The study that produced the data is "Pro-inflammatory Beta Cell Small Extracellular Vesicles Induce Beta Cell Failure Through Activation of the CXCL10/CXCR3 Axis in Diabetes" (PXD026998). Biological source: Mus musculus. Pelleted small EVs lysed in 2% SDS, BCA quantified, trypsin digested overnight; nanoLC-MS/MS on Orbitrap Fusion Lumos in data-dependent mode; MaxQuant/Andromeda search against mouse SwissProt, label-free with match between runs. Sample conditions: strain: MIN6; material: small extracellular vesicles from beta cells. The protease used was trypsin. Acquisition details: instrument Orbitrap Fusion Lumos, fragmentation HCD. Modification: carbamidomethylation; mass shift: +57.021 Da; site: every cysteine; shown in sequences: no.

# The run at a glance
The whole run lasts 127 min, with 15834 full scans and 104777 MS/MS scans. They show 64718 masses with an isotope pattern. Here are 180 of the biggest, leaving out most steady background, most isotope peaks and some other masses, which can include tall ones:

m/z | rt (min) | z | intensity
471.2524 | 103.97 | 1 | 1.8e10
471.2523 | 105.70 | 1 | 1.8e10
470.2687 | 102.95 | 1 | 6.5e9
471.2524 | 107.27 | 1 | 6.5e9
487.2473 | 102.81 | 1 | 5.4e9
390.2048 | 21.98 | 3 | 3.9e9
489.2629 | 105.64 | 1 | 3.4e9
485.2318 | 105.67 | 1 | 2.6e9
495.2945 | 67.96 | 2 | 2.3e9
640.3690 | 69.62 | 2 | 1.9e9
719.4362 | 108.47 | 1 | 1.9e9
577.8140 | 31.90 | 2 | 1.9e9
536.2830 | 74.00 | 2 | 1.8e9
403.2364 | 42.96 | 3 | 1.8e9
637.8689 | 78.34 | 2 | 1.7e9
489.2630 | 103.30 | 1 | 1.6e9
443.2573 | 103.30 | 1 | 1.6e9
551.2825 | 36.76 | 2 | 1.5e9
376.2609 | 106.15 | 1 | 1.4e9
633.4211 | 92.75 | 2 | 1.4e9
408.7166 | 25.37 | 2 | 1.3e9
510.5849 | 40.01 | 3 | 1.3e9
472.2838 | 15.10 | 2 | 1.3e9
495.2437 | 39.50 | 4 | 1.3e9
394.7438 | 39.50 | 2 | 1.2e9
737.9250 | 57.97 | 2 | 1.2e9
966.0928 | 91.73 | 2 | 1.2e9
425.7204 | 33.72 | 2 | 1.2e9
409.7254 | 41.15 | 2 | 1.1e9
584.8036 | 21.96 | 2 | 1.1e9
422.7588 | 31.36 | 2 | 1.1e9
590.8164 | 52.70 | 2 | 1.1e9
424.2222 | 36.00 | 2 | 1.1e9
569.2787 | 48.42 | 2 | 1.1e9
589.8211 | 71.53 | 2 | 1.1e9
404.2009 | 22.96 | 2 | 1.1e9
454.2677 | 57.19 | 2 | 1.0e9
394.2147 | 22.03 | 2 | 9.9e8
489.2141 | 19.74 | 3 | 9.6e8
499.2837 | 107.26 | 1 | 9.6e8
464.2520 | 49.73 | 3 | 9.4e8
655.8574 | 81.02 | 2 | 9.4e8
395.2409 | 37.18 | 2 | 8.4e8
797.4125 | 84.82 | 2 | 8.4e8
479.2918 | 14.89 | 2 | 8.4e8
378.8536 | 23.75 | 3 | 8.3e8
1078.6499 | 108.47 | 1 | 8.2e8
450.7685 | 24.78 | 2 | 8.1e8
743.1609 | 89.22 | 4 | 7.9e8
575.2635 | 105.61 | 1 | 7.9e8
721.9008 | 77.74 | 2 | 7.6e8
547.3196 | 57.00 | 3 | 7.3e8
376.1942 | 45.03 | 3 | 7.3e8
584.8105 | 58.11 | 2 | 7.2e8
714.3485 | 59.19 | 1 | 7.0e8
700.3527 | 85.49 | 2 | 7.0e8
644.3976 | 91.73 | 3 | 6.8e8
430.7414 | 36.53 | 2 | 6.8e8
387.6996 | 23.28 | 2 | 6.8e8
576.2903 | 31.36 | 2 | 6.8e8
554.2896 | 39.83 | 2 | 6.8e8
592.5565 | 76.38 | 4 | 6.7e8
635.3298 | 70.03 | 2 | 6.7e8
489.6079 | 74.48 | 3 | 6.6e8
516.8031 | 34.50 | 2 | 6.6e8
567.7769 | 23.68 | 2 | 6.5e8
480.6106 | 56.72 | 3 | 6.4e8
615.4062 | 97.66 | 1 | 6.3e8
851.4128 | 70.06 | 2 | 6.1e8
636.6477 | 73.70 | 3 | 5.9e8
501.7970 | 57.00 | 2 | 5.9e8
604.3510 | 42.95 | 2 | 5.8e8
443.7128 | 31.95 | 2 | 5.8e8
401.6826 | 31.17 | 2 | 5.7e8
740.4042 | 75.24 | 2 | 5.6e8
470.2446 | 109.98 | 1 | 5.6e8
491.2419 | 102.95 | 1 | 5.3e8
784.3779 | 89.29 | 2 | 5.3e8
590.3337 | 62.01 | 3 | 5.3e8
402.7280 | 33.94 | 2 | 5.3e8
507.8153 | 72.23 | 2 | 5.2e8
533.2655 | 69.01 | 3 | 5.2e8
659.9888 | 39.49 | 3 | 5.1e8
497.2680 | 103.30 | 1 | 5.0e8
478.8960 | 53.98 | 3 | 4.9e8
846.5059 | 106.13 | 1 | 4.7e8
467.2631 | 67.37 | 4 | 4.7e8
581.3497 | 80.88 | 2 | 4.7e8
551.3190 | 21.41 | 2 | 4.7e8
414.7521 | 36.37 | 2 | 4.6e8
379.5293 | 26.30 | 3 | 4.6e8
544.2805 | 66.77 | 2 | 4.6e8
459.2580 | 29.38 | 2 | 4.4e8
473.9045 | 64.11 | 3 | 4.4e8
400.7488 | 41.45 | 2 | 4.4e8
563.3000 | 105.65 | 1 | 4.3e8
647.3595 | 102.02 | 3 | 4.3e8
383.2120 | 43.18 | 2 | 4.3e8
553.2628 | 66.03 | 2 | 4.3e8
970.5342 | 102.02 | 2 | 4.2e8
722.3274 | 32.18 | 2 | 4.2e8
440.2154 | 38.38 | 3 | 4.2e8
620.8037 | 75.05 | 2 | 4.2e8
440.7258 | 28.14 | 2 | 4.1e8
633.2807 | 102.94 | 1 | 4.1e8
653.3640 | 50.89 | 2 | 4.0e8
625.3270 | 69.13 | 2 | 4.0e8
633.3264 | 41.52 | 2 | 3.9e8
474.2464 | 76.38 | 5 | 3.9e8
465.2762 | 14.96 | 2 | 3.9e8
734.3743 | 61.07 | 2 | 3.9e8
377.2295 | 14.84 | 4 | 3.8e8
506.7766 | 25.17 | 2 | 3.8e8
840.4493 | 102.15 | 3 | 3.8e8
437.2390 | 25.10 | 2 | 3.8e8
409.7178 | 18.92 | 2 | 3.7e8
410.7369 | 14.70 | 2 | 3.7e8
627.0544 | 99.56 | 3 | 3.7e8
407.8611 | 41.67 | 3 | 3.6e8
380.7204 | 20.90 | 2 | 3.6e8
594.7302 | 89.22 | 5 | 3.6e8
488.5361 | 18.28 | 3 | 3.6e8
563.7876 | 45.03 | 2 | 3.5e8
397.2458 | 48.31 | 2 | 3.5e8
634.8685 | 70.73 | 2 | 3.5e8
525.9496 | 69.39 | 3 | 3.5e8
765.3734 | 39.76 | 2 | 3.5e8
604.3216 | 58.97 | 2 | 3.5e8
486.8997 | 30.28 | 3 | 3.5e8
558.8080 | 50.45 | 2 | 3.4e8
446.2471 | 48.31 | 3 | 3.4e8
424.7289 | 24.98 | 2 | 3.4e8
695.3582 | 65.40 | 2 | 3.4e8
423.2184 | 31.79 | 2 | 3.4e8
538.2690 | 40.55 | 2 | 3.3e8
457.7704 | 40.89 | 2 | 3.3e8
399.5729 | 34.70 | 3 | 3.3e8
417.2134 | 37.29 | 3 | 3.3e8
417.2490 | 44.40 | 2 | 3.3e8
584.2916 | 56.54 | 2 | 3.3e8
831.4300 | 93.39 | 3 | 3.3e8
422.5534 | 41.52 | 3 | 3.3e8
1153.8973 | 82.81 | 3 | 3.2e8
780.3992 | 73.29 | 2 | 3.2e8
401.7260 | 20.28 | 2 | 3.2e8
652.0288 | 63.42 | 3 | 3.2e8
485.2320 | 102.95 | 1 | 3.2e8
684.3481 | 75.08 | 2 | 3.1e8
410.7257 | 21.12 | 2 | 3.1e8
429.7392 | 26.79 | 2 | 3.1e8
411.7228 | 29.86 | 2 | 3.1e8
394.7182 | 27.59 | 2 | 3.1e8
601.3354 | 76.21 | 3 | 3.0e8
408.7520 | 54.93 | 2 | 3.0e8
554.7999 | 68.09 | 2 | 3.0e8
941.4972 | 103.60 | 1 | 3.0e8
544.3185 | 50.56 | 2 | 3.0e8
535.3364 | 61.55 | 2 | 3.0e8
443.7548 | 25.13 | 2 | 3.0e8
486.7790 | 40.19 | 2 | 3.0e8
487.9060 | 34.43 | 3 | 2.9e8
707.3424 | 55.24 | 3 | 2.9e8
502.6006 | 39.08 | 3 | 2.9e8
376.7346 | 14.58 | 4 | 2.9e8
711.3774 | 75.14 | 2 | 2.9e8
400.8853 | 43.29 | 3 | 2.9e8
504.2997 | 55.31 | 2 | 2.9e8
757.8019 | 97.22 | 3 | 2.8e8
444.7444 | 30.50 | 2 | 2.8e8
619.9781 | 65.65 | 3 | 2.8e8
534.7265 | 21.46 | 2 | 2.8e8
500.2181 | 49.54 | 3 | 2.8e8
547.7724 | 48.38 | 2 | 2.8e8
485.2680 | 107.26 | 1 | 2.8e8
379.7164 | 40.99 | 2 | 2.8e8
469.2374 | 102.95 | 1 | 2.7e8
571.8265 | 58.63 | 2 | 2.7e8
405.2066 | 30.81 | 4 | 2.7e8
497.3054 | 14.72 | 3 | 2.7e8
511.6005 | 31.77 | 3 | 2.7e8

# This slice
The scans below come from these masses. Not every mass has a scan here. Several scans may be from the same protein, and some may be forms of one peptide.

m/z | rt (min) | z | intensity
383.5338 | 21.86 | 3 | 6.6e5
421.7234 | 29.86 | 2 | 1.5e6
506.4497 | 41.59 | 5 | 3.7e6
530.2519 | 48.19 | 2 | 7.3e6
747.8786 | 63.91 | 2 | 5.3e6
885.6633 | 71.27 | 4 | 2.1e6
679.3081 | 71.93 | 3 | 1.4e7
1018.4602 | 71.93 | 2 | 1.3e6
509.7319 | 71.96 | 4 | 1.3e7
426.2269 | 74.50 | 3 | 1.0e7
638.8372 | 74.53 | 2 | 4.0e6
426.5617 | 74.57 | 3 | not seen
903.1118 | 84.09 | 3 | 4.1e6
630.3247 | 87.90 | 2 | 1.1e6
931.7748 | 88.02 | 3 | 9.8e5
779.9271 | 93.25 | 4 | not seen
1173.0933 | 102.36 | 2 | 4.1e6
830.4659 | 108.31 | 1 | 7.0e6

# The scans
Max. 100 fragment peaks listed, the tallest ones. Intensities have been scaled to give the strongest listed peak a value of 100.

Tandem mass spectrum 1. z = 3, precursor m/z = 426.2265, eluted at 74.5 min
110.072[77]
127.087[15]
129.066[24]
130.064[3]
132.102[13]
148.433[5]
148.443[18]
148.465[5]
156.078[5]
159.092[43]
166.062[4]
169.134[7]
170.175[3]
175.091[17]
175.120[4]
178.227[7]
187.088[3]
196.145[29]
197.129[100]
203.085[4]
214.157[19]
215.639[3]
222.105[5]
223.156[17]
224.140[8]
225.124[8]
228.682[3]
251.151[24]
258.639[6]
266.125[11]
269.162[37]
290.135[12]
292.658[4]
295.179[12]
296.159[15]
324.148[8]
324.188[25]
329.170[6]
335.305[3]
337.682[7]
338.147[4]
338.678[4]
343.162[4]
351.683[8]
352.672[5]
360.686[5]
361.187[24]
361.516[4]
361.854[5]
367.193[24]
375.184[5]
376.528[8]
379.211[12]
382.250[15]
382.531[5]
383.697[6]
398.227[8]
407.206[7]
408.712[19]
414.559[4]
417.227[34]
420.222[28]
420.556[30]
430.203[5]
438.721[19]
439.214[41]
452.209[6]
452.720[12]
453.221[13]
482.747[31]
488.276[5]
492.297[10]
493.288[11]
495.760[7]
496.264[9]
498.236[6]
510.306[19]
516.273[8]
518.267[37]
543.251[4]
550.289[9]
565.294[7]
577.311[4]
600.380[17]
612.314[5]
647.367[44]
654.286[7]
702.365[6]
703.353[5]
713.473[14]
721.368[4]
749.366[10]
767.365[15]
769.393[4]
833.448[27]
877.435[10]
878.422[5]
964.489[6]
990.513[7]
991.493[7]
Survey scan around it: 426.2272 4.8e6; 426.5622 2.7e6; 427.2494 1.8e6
Ion assignments: y1 132.10, y2 269.16, y3 382.25, y4 510.31, y5 647.37, y5^2 324.19, y6 833.45, y6^2 417.23, y7 964.49, y7^2 482.75, y8^2 518.27, b6 767.37, y2-H2O 251.15, y4-H2O 492.30, y6-NH3^2 408.71, b2-H2O 224.14, b2-NH3 225.12, b3-H2O 295.18, b3-NH3 296.16, b6-H2O 749.37, b6-H2O^2 375.18, b7-H2O^2 439.21, b8-H2O 990.51, b8-NH3 991.49, b8-H2O^2 495.76, a2 214.16, precursor-H2O^3 420.22, precursor-NH3^3 420.56, int AM-CO 175.09, int AM 203.09, int HQ 266.13, int WH 324.15, int HQL 379.21, int WHQ 452.21, int HQLH 516.27, int WHQL 565.29, imm H 110.07, imm W 159.09
Best candidate: QIAMWHQLHL
How sure: 0.99
From: Synaptotagmin-13 (Syt13, Q9EQT6)

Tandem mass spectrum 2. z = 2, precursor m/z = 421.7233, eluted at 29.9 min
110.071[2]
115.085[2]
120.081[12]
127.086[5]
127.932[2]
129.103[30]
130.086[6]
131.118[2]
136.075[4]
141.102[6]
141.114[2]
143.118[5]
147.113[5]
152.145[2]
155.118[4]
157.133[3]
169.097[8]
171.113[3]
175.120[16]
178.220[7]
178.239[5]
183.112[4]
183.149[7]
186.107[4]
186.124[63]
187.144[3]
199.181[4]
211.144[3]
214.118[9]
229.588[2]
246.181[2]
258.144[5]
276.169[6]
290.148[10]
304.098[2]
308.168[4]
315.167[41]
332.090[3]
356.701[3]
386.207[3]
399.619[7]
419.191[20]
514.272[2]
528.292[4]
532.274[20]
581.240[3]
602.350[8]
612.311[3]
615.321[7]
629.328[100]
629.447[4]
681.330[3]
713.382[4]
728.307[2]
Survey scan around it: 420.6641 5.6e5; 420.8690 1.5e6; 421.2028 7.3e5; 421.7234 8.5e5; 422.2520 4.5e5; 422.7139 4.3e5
Ion assignments: y1 175.12, y2 290.15, y3 419.19, y4 532.27, y5 629.33, y5^2 315.17, b2 214.12, a2 186.12, int PL-CO 183.15, int PL 211.14
Best candidate: NVPLEDR
How sure: 0.98
From: Heterogeneous nuclear ribonucleoprotein U (Hnrnpu, Q8VEK3)

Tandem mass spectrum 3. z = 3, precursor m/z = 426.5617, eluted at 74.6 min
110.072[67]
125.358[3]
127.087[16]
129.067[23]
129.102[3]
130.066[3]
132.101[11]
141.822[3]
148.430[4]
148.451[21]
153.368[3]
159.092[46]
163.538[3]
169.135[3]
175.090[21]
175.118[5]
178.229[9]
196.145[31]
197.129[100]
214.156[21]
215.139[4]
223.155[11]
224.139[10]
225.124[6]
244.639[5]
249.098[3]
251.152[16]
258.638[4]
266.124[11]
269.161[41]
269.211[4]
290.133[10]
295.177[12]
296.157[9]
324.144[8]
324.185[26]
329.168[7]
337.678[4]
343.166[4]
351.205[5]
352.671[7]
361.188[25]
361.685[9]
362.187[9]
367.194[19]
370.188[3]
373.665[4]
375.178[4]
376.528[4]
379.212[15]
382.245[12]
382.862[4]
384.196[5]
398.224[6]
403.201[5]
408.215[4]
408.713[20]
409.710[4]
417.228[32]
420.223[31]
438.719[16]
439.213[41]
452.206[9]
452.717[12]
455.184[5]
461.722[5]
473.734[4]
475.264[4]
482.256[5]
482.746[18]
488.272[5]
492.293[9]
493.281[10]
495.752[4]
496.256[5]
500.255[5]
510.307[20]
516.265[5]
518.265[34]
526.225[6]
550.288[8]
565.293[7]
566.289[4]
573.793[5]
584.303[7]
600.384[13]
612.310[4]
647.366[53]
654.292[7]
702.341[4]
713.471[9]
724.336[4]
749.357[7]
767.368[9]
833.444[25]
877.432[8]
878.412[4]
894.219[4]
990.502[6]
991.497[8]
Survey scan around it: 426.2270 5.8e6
Ion assignments: y1 132.10, y2 269.16, y3 382.25, y4 510.31, y5 647.37, y5^2 324.19, y6 833.44, y6^2 417.23, y7^2 482.75, y8^2 518.27, b6 767.37, y2-H2O 251.15, y4-H2O 492.29, y4-NH3 493.28, y6-NH3^2 408.71, y9-NH3^2 566.29, b2-H2O 224.14, b2-NH3 225.12, b3-H2O 295.18, b6-H2O 749.36, b6-H2O^2 375.18, b7-H2O^2 439.21, b8-H2O 990.50, b8-H2O^2 495.75, a2 214.16, precursor-H2O^3 420.22, int HQ 266.12, int WH 324.14, int HQL 379.21, int WHQ 452.21, int MWH 455.18, int AMWH 526.23, int WHQL 565.29, imm H 110.07, imm W 159.09, b8-H2O^2 M+1 496.26, b8-H2O M+1 991.50
Best candidate: QIAMWHQLHL isolated at M+1
How sure: 0.99
From: Synaptotagmin-13 (Syt13, Q9EQT6)

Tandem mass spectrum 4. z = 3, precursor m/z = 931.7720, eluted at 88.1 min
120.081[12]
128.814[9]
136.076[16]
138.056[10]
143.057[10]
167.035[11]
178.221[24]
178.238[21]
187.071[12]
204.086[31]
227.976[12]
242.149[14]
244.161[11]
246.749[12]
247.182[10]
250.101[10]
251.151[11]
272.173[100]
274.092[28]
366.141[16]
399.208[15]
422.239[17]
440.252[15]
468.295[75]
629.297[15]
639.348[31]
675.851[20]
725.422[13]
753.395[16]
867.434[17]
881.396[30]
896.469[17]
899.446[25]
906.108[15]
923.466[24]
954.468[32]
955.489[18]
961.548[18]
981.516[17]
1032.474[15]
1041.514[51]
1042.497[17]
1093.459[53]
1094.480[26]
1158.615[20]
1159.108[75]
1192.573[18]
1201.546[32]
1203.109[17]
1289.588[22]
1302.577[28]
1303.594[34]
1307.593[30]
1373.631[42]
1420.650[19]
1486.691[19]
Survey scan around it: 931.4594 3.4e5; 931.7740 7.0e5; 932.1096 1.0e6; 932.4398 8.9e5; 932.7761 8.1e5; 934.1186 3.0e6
Ion assignments: y2 272.17, y4 468.30, y6 639.35, y7 753.40, y8 867.43, y9 954.47, y10 1041.51, y11 1201.55, y12 1302.58, y13 1373.63, y14 1486.69, b12 1307.59, b13 1420.65, y20-NH3^2 1094.48, b5-H2O 440.25, b10-H2O 1032.47, b12-H2O 1289.59, a3 244.16, imm F 120.08
Best candidate: GTLSVMDQFAQEIATCSSNNGNPVPR
How sure: 0.90
From: Basal cell adhesion molecule (Bcam, Q9R069)

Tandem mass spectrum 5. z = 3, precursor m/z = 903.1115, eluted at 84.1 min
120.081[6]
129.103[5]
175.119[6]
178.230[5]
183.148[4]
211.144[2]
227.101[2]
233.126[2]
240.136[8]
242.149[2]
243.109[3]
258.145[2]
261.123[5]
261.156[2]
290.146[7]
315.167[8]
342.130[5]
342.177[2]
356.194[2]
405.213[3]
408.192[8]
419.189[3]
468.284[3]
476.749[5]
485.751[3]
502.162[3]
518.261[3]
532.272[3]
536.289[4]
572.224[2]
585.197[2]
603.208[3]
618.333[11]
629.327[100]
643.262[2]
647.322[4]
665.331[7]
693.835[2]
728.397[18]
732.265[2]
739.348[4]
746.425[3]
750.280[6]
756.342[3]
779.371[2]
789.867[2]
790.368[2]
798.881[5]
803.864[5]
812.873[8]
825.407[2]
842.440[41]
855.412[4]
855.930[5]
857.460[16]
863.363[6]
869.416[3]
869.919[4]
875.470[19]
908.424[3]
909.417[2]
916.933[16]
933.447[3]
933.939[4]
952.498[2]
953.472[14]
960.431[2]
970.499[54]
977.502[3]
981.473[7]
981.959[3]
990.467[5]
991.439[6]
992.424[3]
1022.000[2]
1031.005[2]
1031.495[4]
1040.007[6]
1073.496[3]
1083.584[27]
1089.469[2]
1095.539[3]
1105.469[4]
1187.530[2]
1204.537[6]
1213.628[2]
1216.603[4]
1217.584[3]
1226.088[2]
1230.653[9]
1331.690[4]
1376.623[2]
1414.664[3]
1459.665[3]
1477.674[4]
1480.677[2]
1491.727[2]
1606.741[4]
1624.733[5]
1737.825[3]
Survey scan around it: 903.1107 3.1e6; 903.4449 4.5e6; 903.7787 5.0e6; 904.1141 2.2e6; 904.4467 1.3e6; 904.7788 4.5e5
Against scan 2, the neutral mass is about 1864.88 Da heavier. Recurring here: scan 2's y1, y2, y3, y4, y5 and y5^2.
Ion assignments: y1 175.12, y2 290.15, y3 419.19, y4 532.27, y5 629.33, y5^2 315.17, y6 728.40, y7 842.44, y8 970.50, y8^2 485.75, y9 1083.58, y10 1230.65, y11 1331.69, y12 1491.73, y13 1606.74, y15^2 916.93, y17^2 1022.00, y18^2 1095.54, b2 258.15, b4 518.26, b5 665.33, b7 875.47, b10 1216.60, b11 1376.62, b12 1477.67, b12^2 739.35, b13 1624.73, b13^2 812.87, b14 1737.83, b14^2 869.42, b15^2 933.45, b16^2 990.47, b17^2 1040.01, y7-NH3 825.41, y8-H2O 952.50, y8-NH3 953.47, y8-H2O^2 476.75, y10-NH3 1213.63, y15-NH3^2 908.42, b2-H2O 240.14, b5-H2O 647.32, b7-H2O 857.46, b12-H2O 1459.67, b13-H2O^2 803.86, b16-H2O^2 981.47, b16-NH3^2 981.96, b17-H2O^2 1031.01, b17-NH3^2 1031.50, int PI-CO 183.15, int PI 211.14, int PE 227.10, int IQ 242.15, int QN 243.11, int PY 261.12, int PED 342.13, int QNV 342.18, int IQN 356.19, int PYF 408.19, int PEDC 502.16, int KPYF 536.29, int PEDCT 603.21, int PYFPI 618.33, int PEDCTF 750.28, imm F 120.08, b14^2 M+1 869.92
Best candidate: EKPYFPIPEDCTFIQNVPLEDR
How sure: 0.99
From: Heterogeneous nuclear ribonucleoprotein U (Hnrnpu, Q8VEK3)

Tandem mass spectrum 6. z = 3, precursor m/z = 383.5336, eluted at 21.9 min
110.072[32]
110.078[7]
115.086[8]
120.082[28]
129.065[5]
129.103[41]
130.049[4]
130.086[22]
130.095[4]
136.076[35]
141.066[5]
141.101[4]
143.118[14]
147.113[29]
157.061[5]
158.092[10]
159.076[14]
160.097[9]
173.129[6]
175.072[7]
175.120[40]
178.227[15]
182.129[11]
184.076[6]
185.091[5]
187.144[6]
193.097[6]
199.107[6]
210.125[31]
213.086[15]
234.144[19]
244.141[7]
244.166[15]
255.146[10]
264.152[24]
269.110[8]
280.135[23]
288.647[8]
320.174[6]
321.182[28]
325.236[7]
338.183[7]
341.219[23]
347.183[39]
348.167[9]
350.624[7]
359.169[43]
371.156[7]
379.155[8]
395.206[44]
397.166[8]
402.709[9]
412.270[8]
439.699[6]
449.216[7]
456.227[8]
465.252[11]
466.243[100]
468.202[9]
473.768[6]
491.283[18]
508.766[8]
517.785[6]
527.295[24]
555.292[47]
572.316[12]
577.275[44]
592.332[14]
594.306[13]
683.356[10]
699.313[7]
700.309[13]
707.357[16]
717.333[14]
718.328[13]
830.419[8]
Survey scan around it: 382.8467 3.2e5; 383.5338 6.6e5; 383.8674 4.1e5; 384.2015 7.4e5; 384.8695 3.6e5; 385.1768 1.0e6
Ion assignments: y1 175.12, y2 338.18, y3 395.21, y4 466.24, y5 594.31, y8^2 473.77, b3 359.17, b4 456.23, b5 555.29, b6 683.36, y1-NH3 158.09, y2-H2O 320.17, y4-NH3 449.22, y5-NH3 577.28, y8-NH3^2 465.25, y9-NH3^2 508.77, a2 175.07, a5 527.30, imm Y 136.08
Best candidate: DSRPVQAGYR
How sure: 0.99
From: Equilibrative nucleoside transporter 4 (Slc29a4, Q8R139)

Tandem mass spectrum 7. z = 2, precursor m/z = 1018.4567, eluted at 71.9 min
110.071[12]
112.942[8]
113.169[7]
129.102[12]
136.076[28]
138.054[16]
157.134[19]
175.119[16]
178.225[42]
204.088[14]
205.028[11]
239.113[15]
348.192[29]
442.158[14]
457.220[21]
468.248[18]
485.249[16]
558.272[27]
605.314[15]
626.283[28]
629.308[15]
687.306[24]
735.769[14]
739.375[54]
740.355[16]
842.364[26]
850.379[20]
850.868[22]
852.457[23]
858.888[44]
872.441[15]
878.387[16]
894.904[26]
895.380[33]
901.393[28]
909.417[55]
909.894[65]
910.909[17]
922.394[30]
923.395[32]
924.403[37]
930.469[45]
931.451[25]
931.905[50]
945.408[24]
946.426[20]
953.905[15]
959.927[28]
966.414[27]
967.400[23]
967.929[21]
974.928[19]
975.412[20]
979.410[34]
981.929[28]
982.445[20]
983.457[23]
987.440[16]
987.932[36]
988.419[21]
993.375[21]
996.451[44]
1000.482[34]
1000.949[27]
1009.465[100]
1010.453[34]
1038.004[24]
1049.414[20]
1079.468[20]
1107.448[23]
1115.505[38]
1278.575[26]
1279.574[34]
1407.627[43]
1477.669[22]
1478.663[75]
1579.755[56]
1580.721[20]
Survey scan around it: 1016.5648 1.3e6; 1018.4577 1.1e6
Ion assignments: y1 175.12, y3 485.25, y5 687.31, y8 1000.48, y9 1115.51, y10 1278.58, y11 1407.63, y12 1478.66, y14^2 858.89, y15^2 909.42, b4 457.22, b5 558.27, b6 629.31, y8-H2O 982.45, y8-NH3 983.46, y14-NH3^2 850.38, b7-H2O 740.36, b16-H2O^2 922.39, precursor-H2O^2 1009.47, imm H 110.07, imm Y 136.08, y10 M+1 1279.57
Best candidate: AFTHTAQ[Deamidated]YDEAISDYFR
How sure: 0.98

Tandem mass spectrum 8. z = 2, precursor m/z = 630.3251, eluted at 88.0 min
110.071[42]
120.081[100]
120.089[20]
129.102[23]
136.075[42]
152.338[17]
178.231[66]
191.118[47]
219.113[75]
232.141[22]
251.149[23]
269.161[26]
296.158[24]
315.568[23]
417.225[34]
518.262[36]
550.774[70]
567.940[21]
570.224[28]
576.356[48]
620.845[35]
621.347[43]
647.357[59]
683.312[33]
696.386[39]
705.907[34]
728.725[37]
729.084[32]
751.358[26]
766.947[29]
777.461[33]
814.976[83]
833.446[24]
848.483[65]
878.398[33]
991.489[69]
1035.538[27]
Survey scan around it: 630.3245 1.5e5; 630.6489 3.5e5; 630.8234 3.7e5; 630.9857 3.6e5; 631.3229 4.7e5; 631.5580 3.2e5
Compared with scan 1, this peptide measures about 17.02 Da lighter. Recurring here: that scan's y2, y5, y6, y6^2 and y8^2.
Ion assignments: y2 269.16, y5 647.36, y6 833.45, y6^2 417.23, y8 1035.54, y8^2 518.26, b3 296.16, b7 878.40, b8 991.49, y2-H2O 251.15, imm H 110.07
Best candidate: [Gln->pyro-Glu]-QIAMWHQLHL
How sure: 0.99
From: Synaptotagmin-13 (Syt13, Q9EQT6)

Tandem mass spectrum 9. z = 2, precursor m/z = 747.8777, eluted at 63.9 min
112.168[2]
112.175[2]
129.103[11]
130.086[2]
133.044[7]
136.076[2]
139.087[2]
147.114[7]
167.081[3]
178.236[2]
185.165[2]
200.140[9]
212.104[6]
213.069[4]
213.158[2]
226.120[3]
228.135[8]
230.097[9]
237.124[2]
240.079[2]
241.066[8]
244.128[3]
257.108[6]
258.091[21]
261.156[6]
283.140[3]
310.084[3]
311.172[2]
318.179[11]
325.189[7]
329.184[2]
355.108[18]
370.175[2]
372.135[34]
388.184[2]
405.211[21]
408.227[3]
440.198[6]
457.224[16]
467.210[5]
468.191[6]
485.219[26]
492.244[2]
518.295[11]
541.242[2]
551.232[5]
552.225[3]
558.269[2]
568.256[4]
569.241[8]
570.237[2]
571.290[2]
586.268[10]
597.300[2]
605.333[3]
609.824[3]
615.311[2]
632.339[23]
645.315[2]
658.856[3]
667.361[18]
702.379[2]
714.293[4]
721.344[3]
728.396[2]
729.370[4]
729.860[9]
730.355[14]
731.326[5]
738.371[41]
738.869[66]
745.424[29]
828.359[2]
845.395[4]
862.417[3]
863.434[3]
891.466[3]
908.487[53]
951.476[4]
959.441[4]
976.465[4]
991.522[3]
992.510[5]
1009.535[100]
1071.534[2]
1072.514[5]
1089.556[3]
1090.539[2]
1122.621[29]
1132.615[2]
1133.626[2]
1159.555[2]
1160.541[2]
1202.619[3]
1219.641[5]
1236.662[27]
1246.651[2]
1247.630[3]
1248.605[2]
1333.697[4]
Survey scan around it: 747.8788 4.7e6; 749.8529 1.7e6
Ion assignments: none
Best candidate: none found
A peptide near this m/z would explain some peaks: CPNLTYLNLSGNK/2 at m/z 747.38, with y1 147.11, b2 258.09, y2 261.16, y3 318.18, b3 372.14, y4 405.21, b4 485.22, y5 518.30, b5 586.27, y6 632.34, y7 745.42, b7 862.42, y8 908.49, y9 1009.54, y10 1122.62, y11 1236.66

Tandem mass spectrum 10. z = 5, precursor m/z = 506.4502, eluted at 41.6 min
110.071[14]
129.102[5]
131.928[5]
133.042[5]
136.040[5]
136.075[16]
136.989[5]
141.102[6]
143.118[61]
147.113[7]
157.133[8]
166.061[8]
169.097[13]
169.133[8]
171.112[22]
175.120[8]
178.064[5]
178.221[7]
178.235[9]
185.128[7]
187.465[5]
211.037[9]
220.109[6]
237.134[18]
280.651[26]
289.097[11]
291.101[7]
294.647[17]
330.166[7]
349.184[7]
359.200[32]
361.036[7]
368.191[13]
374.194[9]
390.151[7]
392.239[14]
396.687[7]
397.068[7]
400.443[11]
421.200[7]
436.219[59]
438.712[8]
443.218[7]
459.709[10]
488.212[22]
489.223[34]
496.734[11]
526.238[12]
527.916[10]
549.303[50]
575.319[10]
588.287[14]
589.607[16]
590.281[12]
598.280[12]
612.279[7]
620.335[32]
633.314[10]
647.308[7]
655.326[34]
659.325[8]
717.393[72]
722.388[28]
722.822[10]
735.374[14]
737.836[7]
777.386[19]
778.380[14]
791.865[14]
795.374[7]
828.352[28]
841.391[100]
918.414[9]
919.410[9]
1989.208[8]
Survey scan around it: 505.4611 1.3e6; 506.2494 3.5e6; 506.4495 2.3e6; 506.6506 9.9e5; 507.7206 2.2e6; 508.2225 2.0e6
Ion assignments: y1 175.12, y3 349.18, y4 436.22, y5 549.30, y6 620.34, y7 717.39, y7^2 359.20, y18^3 647.31, b2 237.13, b3 374.19, b4 489.22, b5 588.29, b5^2 294.65, b6 659.33, b6^2 330.17, b9 918.41, b9^2 459.71, b13^2 722.82, b14^3 527.92, y11-NH3^2 598.28, int HHD 390.15, imm H 110.07, b9 M+1 919.41
Best candidate: VHHDVASGDIHFEHQTPALSSSR isolated at M+1
How sure: 0.99
From: Equilibrative nucleoside transporter 4 (Slc29a4, Q8R139)

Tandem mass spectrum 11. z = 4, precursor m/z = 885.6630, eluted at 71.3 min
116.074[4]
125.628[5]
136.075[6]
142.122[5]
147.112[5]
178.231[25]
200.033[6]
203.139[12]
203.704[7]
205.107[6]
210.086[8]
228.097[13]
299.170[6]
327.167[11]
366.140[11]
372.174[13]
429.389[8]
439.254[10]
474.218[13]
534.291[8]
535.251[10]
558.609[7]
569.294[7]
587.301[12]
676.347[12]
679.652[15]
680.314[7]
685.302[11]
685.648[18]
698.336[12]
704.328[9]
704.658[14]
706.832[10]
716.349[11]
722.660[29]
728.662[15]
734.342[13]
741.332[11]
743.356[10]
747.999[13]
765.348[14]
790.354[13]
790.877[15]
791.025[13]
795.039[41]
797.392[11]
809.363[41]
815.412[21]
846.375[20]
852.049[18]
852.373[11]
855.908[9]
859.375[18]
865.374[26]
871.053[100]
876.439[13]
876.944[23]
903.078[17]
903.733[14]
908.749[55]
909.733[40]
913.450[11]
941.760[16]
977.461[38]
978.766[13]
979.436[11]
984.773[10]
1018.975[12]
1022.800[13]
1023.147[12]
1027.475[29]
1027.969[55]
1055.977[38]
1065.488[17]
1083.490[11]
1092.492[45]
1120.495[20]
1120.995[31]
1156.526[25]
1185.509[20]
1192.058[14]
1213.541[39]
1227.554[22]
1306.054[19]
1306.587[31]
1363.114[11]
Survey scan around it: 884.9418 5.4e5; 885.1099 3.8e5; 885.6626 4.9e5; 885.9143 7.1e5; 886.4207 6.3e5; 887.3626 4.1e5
Ion assignments: y5 535.25, y7 743.36, y7^2 372.17, y9 913.45, y14^2 734.34, y15^2 790.88, y19^2 1027.48, y19^3 685.30, y20^2 1055.98, y20^3 704.33, y21^2 1120.50, y22^3 790.35, y23^3 809.36, y24^3 852.05, y25^2 1306.05, y25^3 871.05, y26^3 908.75, y27^3 941.76, y28^3 984.77, y30^3 1065.49, y33^3 1156.53, b5 474.22, b6 587.30, b7 716.35, b8 815.41, b23^2 1213.54, b3-H2O 228.10, b4-H2O 327.17, b6-H2O 569.29, b7-H2O 698.34, b8-H2O 797.39, int LGQ 299.17, y20^3 M+1 704.66, y19^2 M+1 1027.97, y21^2 M+1 1121.00
Best candidate: ASSVELEVLGQGEEGPSCELGHCSLGLHASGSER isolated at M+1
How sure: 0.98
From: Synaptotagmin-13 (Syt13, Q9EQT6)

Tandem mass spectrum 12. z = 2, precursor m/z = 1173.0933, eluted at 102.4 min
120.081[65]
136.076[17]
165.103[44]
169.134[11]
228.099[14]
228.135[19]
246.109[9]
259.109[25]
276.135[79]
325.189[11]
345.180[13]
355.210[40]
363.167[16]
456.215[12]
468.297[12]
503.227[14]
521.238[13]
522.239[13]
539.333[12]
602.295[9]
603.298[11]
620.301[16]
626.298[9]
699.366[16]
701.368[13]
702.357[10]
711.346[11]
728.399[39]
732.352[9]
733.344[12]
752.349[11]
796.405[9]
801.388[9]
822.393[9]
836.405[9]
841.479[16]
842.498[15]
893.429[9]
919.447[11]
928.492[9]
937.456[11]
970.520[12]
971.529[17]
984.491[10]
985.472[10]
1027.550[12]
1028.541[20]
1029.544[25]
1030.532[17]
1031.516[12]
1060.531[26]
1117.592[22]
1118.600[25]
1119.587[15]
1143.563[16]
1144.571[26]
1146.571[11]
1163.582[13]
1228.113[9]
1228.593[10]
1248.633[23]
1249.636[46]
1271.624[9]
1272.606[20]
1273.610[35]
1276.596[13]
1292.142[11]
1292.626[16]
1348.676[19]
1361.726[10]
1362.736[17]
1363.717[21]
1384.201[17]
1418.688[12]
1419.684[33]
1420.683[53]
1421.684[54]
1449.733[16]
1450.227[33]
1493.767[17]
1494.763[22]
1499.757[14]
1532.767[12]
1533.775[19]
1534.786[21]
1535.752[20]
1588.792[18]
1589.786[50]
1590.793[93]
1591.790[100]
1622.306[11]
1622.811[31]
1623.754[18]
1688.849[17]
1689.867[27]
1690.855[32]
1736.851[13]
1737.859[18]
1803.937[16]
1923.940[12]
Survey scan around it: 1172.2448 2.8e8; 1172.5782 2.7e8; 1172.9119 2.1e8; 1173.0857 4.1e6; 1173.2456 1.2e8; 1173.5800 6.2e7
Ion assignments: y6 728.40, y7 841.48, y8 970.52, y9 1117.59, y10 1248.63, y11 1361.73, b2 228.14, b3 325.19, b10 1228.59, b7-NH3 836.41, imm F 120.08, y9 M+1 1118.60
Best candidate: INPVWNEMIMFELPDDLLR
How sure: 0.90
From: Synaptotagmin-13 (Syt13, Q9EQT6)
Likely interfering peptide: FQSSAVMALQEASEAYLVGLFEDTNLCAIHAK/3 at m/z 1171.91, with b2 276.14, y3 355.21, b3 363.17, y4 468.30, b5 521.24, y5 539.33, b6 620.30, y6 699.37, y14 1588.79

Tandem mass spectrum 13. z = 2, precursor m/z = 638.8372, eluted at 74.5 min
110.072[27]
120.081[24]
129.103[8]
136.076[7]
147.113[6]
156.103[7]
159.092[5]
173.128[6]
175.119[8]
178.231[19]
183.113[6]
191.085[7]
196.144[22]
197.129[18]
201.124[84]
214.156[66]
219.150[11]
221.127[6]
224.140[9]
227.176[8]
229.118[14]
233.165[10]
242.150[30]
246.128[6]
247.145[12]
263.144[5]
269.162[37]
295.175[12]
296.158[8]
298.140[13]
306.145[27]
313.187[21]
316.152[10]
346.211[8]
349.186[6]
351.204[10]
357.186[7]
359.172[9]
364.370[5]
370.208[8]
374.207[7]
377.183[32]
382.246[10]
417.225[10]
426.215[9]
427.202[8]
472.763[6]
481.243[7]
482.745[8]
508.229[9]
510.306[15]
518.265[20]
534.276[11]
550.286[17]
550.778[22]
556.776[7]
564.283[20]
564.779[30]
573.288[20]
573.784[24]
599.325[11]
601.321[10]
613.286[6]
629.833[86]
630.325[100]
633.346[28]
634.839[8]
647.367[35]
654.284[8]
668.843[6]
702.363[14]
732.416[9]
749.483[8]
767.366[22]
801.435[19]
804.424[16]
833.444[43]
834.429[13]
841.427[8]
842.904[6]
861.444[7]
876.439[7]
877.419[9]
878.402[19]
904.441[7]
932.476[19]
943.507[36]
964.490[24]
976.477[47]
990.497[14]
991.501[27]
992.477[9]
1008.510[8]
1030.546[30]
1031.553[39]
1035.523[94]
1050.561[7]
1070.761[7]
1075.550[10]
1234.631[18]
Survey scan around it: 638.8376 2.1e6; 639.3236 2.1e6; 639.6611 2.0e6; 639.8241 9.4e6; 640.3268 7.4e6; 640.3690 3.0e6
The same neutral mass as scan 1, in a different charge state and at about the same time. Recurring here: scan 1's y3, y4, y5, y6, y6^2, y7, y7^2 and y8^2.
Ion assignments: y2 269.16, y3 382.25, y4 510.31, y5 647.37, y6 833.44, y6^2 417.23, y7 964.49, y7^2 482.75, y8 1035.52, y8^2 518.27, b2 242.15, b3 313.19, b6 767.37, b8 1008.51, b9^2 573.29, b2-H2O 224.14, b3-H2O 295.18, b3-NH3 296.16, b4-H2O 426.22, b4-NH3 427.20, b5-NH3 613.29, b7-H2O 877.42, b7-NH3 878.40, b8-H2O 990.50, b9-H2O^2 564.28, b9-NH3^2 564.78, a2 214.16, precursor-H2O^2 629.83, precursor-NH3^2 630.33, imm H 110.07, imm W 159.09, b9^2 M+1 573.78
Best candidate: QIAMWHQLHL
How sure: 0.99
From: Synaptotagmin-13 (Syt13, Q9EQT6)

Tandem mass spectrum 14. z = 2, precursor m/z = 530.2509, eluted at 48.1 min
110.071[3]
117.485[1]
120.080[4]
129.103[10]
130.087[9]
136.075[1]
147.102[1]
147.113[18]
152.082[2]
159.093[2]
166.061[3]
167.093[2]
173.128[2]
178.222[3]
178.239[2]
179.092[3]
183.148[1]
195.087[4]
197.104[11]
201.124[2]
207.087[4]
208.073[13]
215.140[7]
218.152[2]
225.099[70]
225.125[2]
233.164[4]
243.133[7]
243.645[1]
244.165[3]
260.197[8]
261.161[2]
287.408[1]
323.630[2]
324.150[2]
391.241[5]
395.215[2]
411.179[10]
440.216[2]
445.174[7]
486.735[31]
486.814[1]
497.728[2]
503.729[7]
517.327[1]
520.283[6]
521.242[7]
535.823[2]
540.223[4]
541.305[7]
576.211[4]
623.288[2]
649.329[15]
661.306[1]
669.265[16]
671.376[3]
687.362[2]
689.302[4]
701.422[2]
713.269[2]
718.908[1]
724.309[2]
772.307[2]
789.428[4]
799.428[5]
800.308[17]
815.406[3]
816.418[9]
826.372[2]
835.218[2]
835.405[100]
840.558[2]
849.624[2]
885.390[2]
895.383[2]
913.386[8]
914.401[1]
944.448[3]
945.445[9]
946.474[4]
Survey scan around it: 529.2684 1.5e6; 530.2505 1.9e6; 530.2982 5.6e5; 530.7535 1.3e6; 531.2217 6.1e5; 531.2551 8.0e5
Ion assignments: y1 147.11, y2 260.20, y3 391.24, y4 520.28, y5 649.33, y6 835.41, y7^2 486.74, b2 225.10, b3 411.18, b4 540.22, b5 669.27, b6 800.31, b7 913.39, y1-H2O 129.10, y1-NH3 130.09, b2-H2O 207.09, b7-H2O 895.38, a2 197.10, a6 772.31, a7 885.39, precursor-H2O^2 521.24, int WEE 445.17, int WEEM 576.21, imm H 110.07, imm W 159.09
Best candidate: SHWEEMLK
How sure: 0.99
From: Synaptotagmin-13 (Syt13, Q9EQT6)

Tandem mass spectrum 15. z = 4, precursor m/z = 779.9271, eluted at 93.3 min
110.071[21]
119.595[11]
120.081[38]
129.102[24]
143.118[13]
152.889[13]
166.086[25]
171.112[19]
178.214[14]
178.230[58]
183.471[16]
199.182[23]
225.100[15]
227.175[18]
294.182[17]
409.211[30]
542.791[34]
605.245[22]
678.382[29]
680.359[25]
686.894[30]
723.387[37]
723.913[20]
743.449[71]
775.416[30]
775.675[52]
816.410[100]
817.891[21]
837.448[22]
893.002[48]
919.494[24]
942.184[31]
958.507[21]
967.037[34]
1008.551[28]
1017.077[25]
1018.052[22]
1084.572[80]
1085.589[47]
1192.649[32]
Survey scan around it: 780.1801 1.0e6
Ion assignments: y1 166.09, y2 294.18, y3 409.21, y6 680.36, y10 1084.57, y10^2 542.79, y15^2 816.41, y27^4 723.39, b2 227.18, b13^2 686.89, b14^2 743.45, b17^2 893.00, b19^2 1017.08, b19^3 678.38, a2 199.18, precursor-H2O^4 775.42, precursor-NH3^4 775.68, int AV-CO 143.12, int AV 171.11, int SH 225.10, imm H 110.07, imm F 120.08
Best candidate: LLSHSLLVTLASHLPSDFTPAVHASLDKF
How sure: 0.90

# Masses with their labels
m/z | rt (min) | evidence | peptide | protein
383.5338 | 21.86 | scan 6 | DSRPVQAGYR | Slc29a4
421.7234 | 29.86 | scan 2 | NVPLEDR | Hnrnpu
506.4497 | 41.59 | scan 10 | VHHDVASGDIHFEHQTPALSSSR isolated at M+1 | Slc29a4
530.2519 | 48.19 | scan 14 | SHWEEMLK | Syt13
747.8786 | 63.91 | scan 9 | unknown | -
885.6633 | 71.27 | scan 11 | ASSVELEVLGQGEEGPSCELGHCSLGLHASGSER isolated at M+1 | Syt13
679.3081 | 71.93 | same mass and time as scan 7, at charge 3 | AFTHTAQ[Deamidated]YDEAISDYFR | -
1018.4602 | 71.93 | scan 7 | AFTHTAQ[Deamidated]YDEAISDYFR | -
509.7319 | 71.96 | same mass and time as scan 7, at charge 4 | AFTHTAQ[Deamidated]YDEAISDYFR | -
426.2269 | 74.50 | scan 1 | QIAMWHQLHL | Syt13
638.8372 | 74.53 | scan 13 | QIAMWHQLHL | Syt13
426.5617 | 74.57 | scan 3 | QIAMWHQLHL isolated at M+1 | Syt13
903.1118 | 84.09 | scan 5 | EKPYFPIPEDCTFIQNVPLEDR | Hnrnpu
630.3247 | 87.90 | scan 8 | [Gln->pyro-Glu]-QIAMWHQLHL | Syt13
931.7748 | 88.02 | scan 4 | GTLSVMDQFAQEIATCSSNNGNPVPR | Bcam
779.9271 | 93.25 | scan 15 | LLSHSLLVTLASHLPSDFTPAVHASLDKF | -
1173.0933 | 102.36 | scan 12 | INPVWNEMIMFELPDDLLR | Syt13
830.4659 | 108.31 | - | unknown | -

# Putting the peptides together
- Scans 1, 3, 8, 11, 12, 13 and 14: 4 peptides of Synaptotagmin-13 (Syt13, Q9EQT6). These scans cover residues 352-412 and 417-426 of its 426 residues.
- Scans 2 and 5: 2 peptides of Heterogeneous nuclear ribonucleoprotein U (Hnrnpu, Q8VEK3). These scans cover residues 439-460 of its 800 residues.
- Scans 6 and 10: 2 peptides of Equilibrative nucleoside transporter 4 (Slc29a4, Q8R139). These scans cover residues 267-299 of its 528 residues.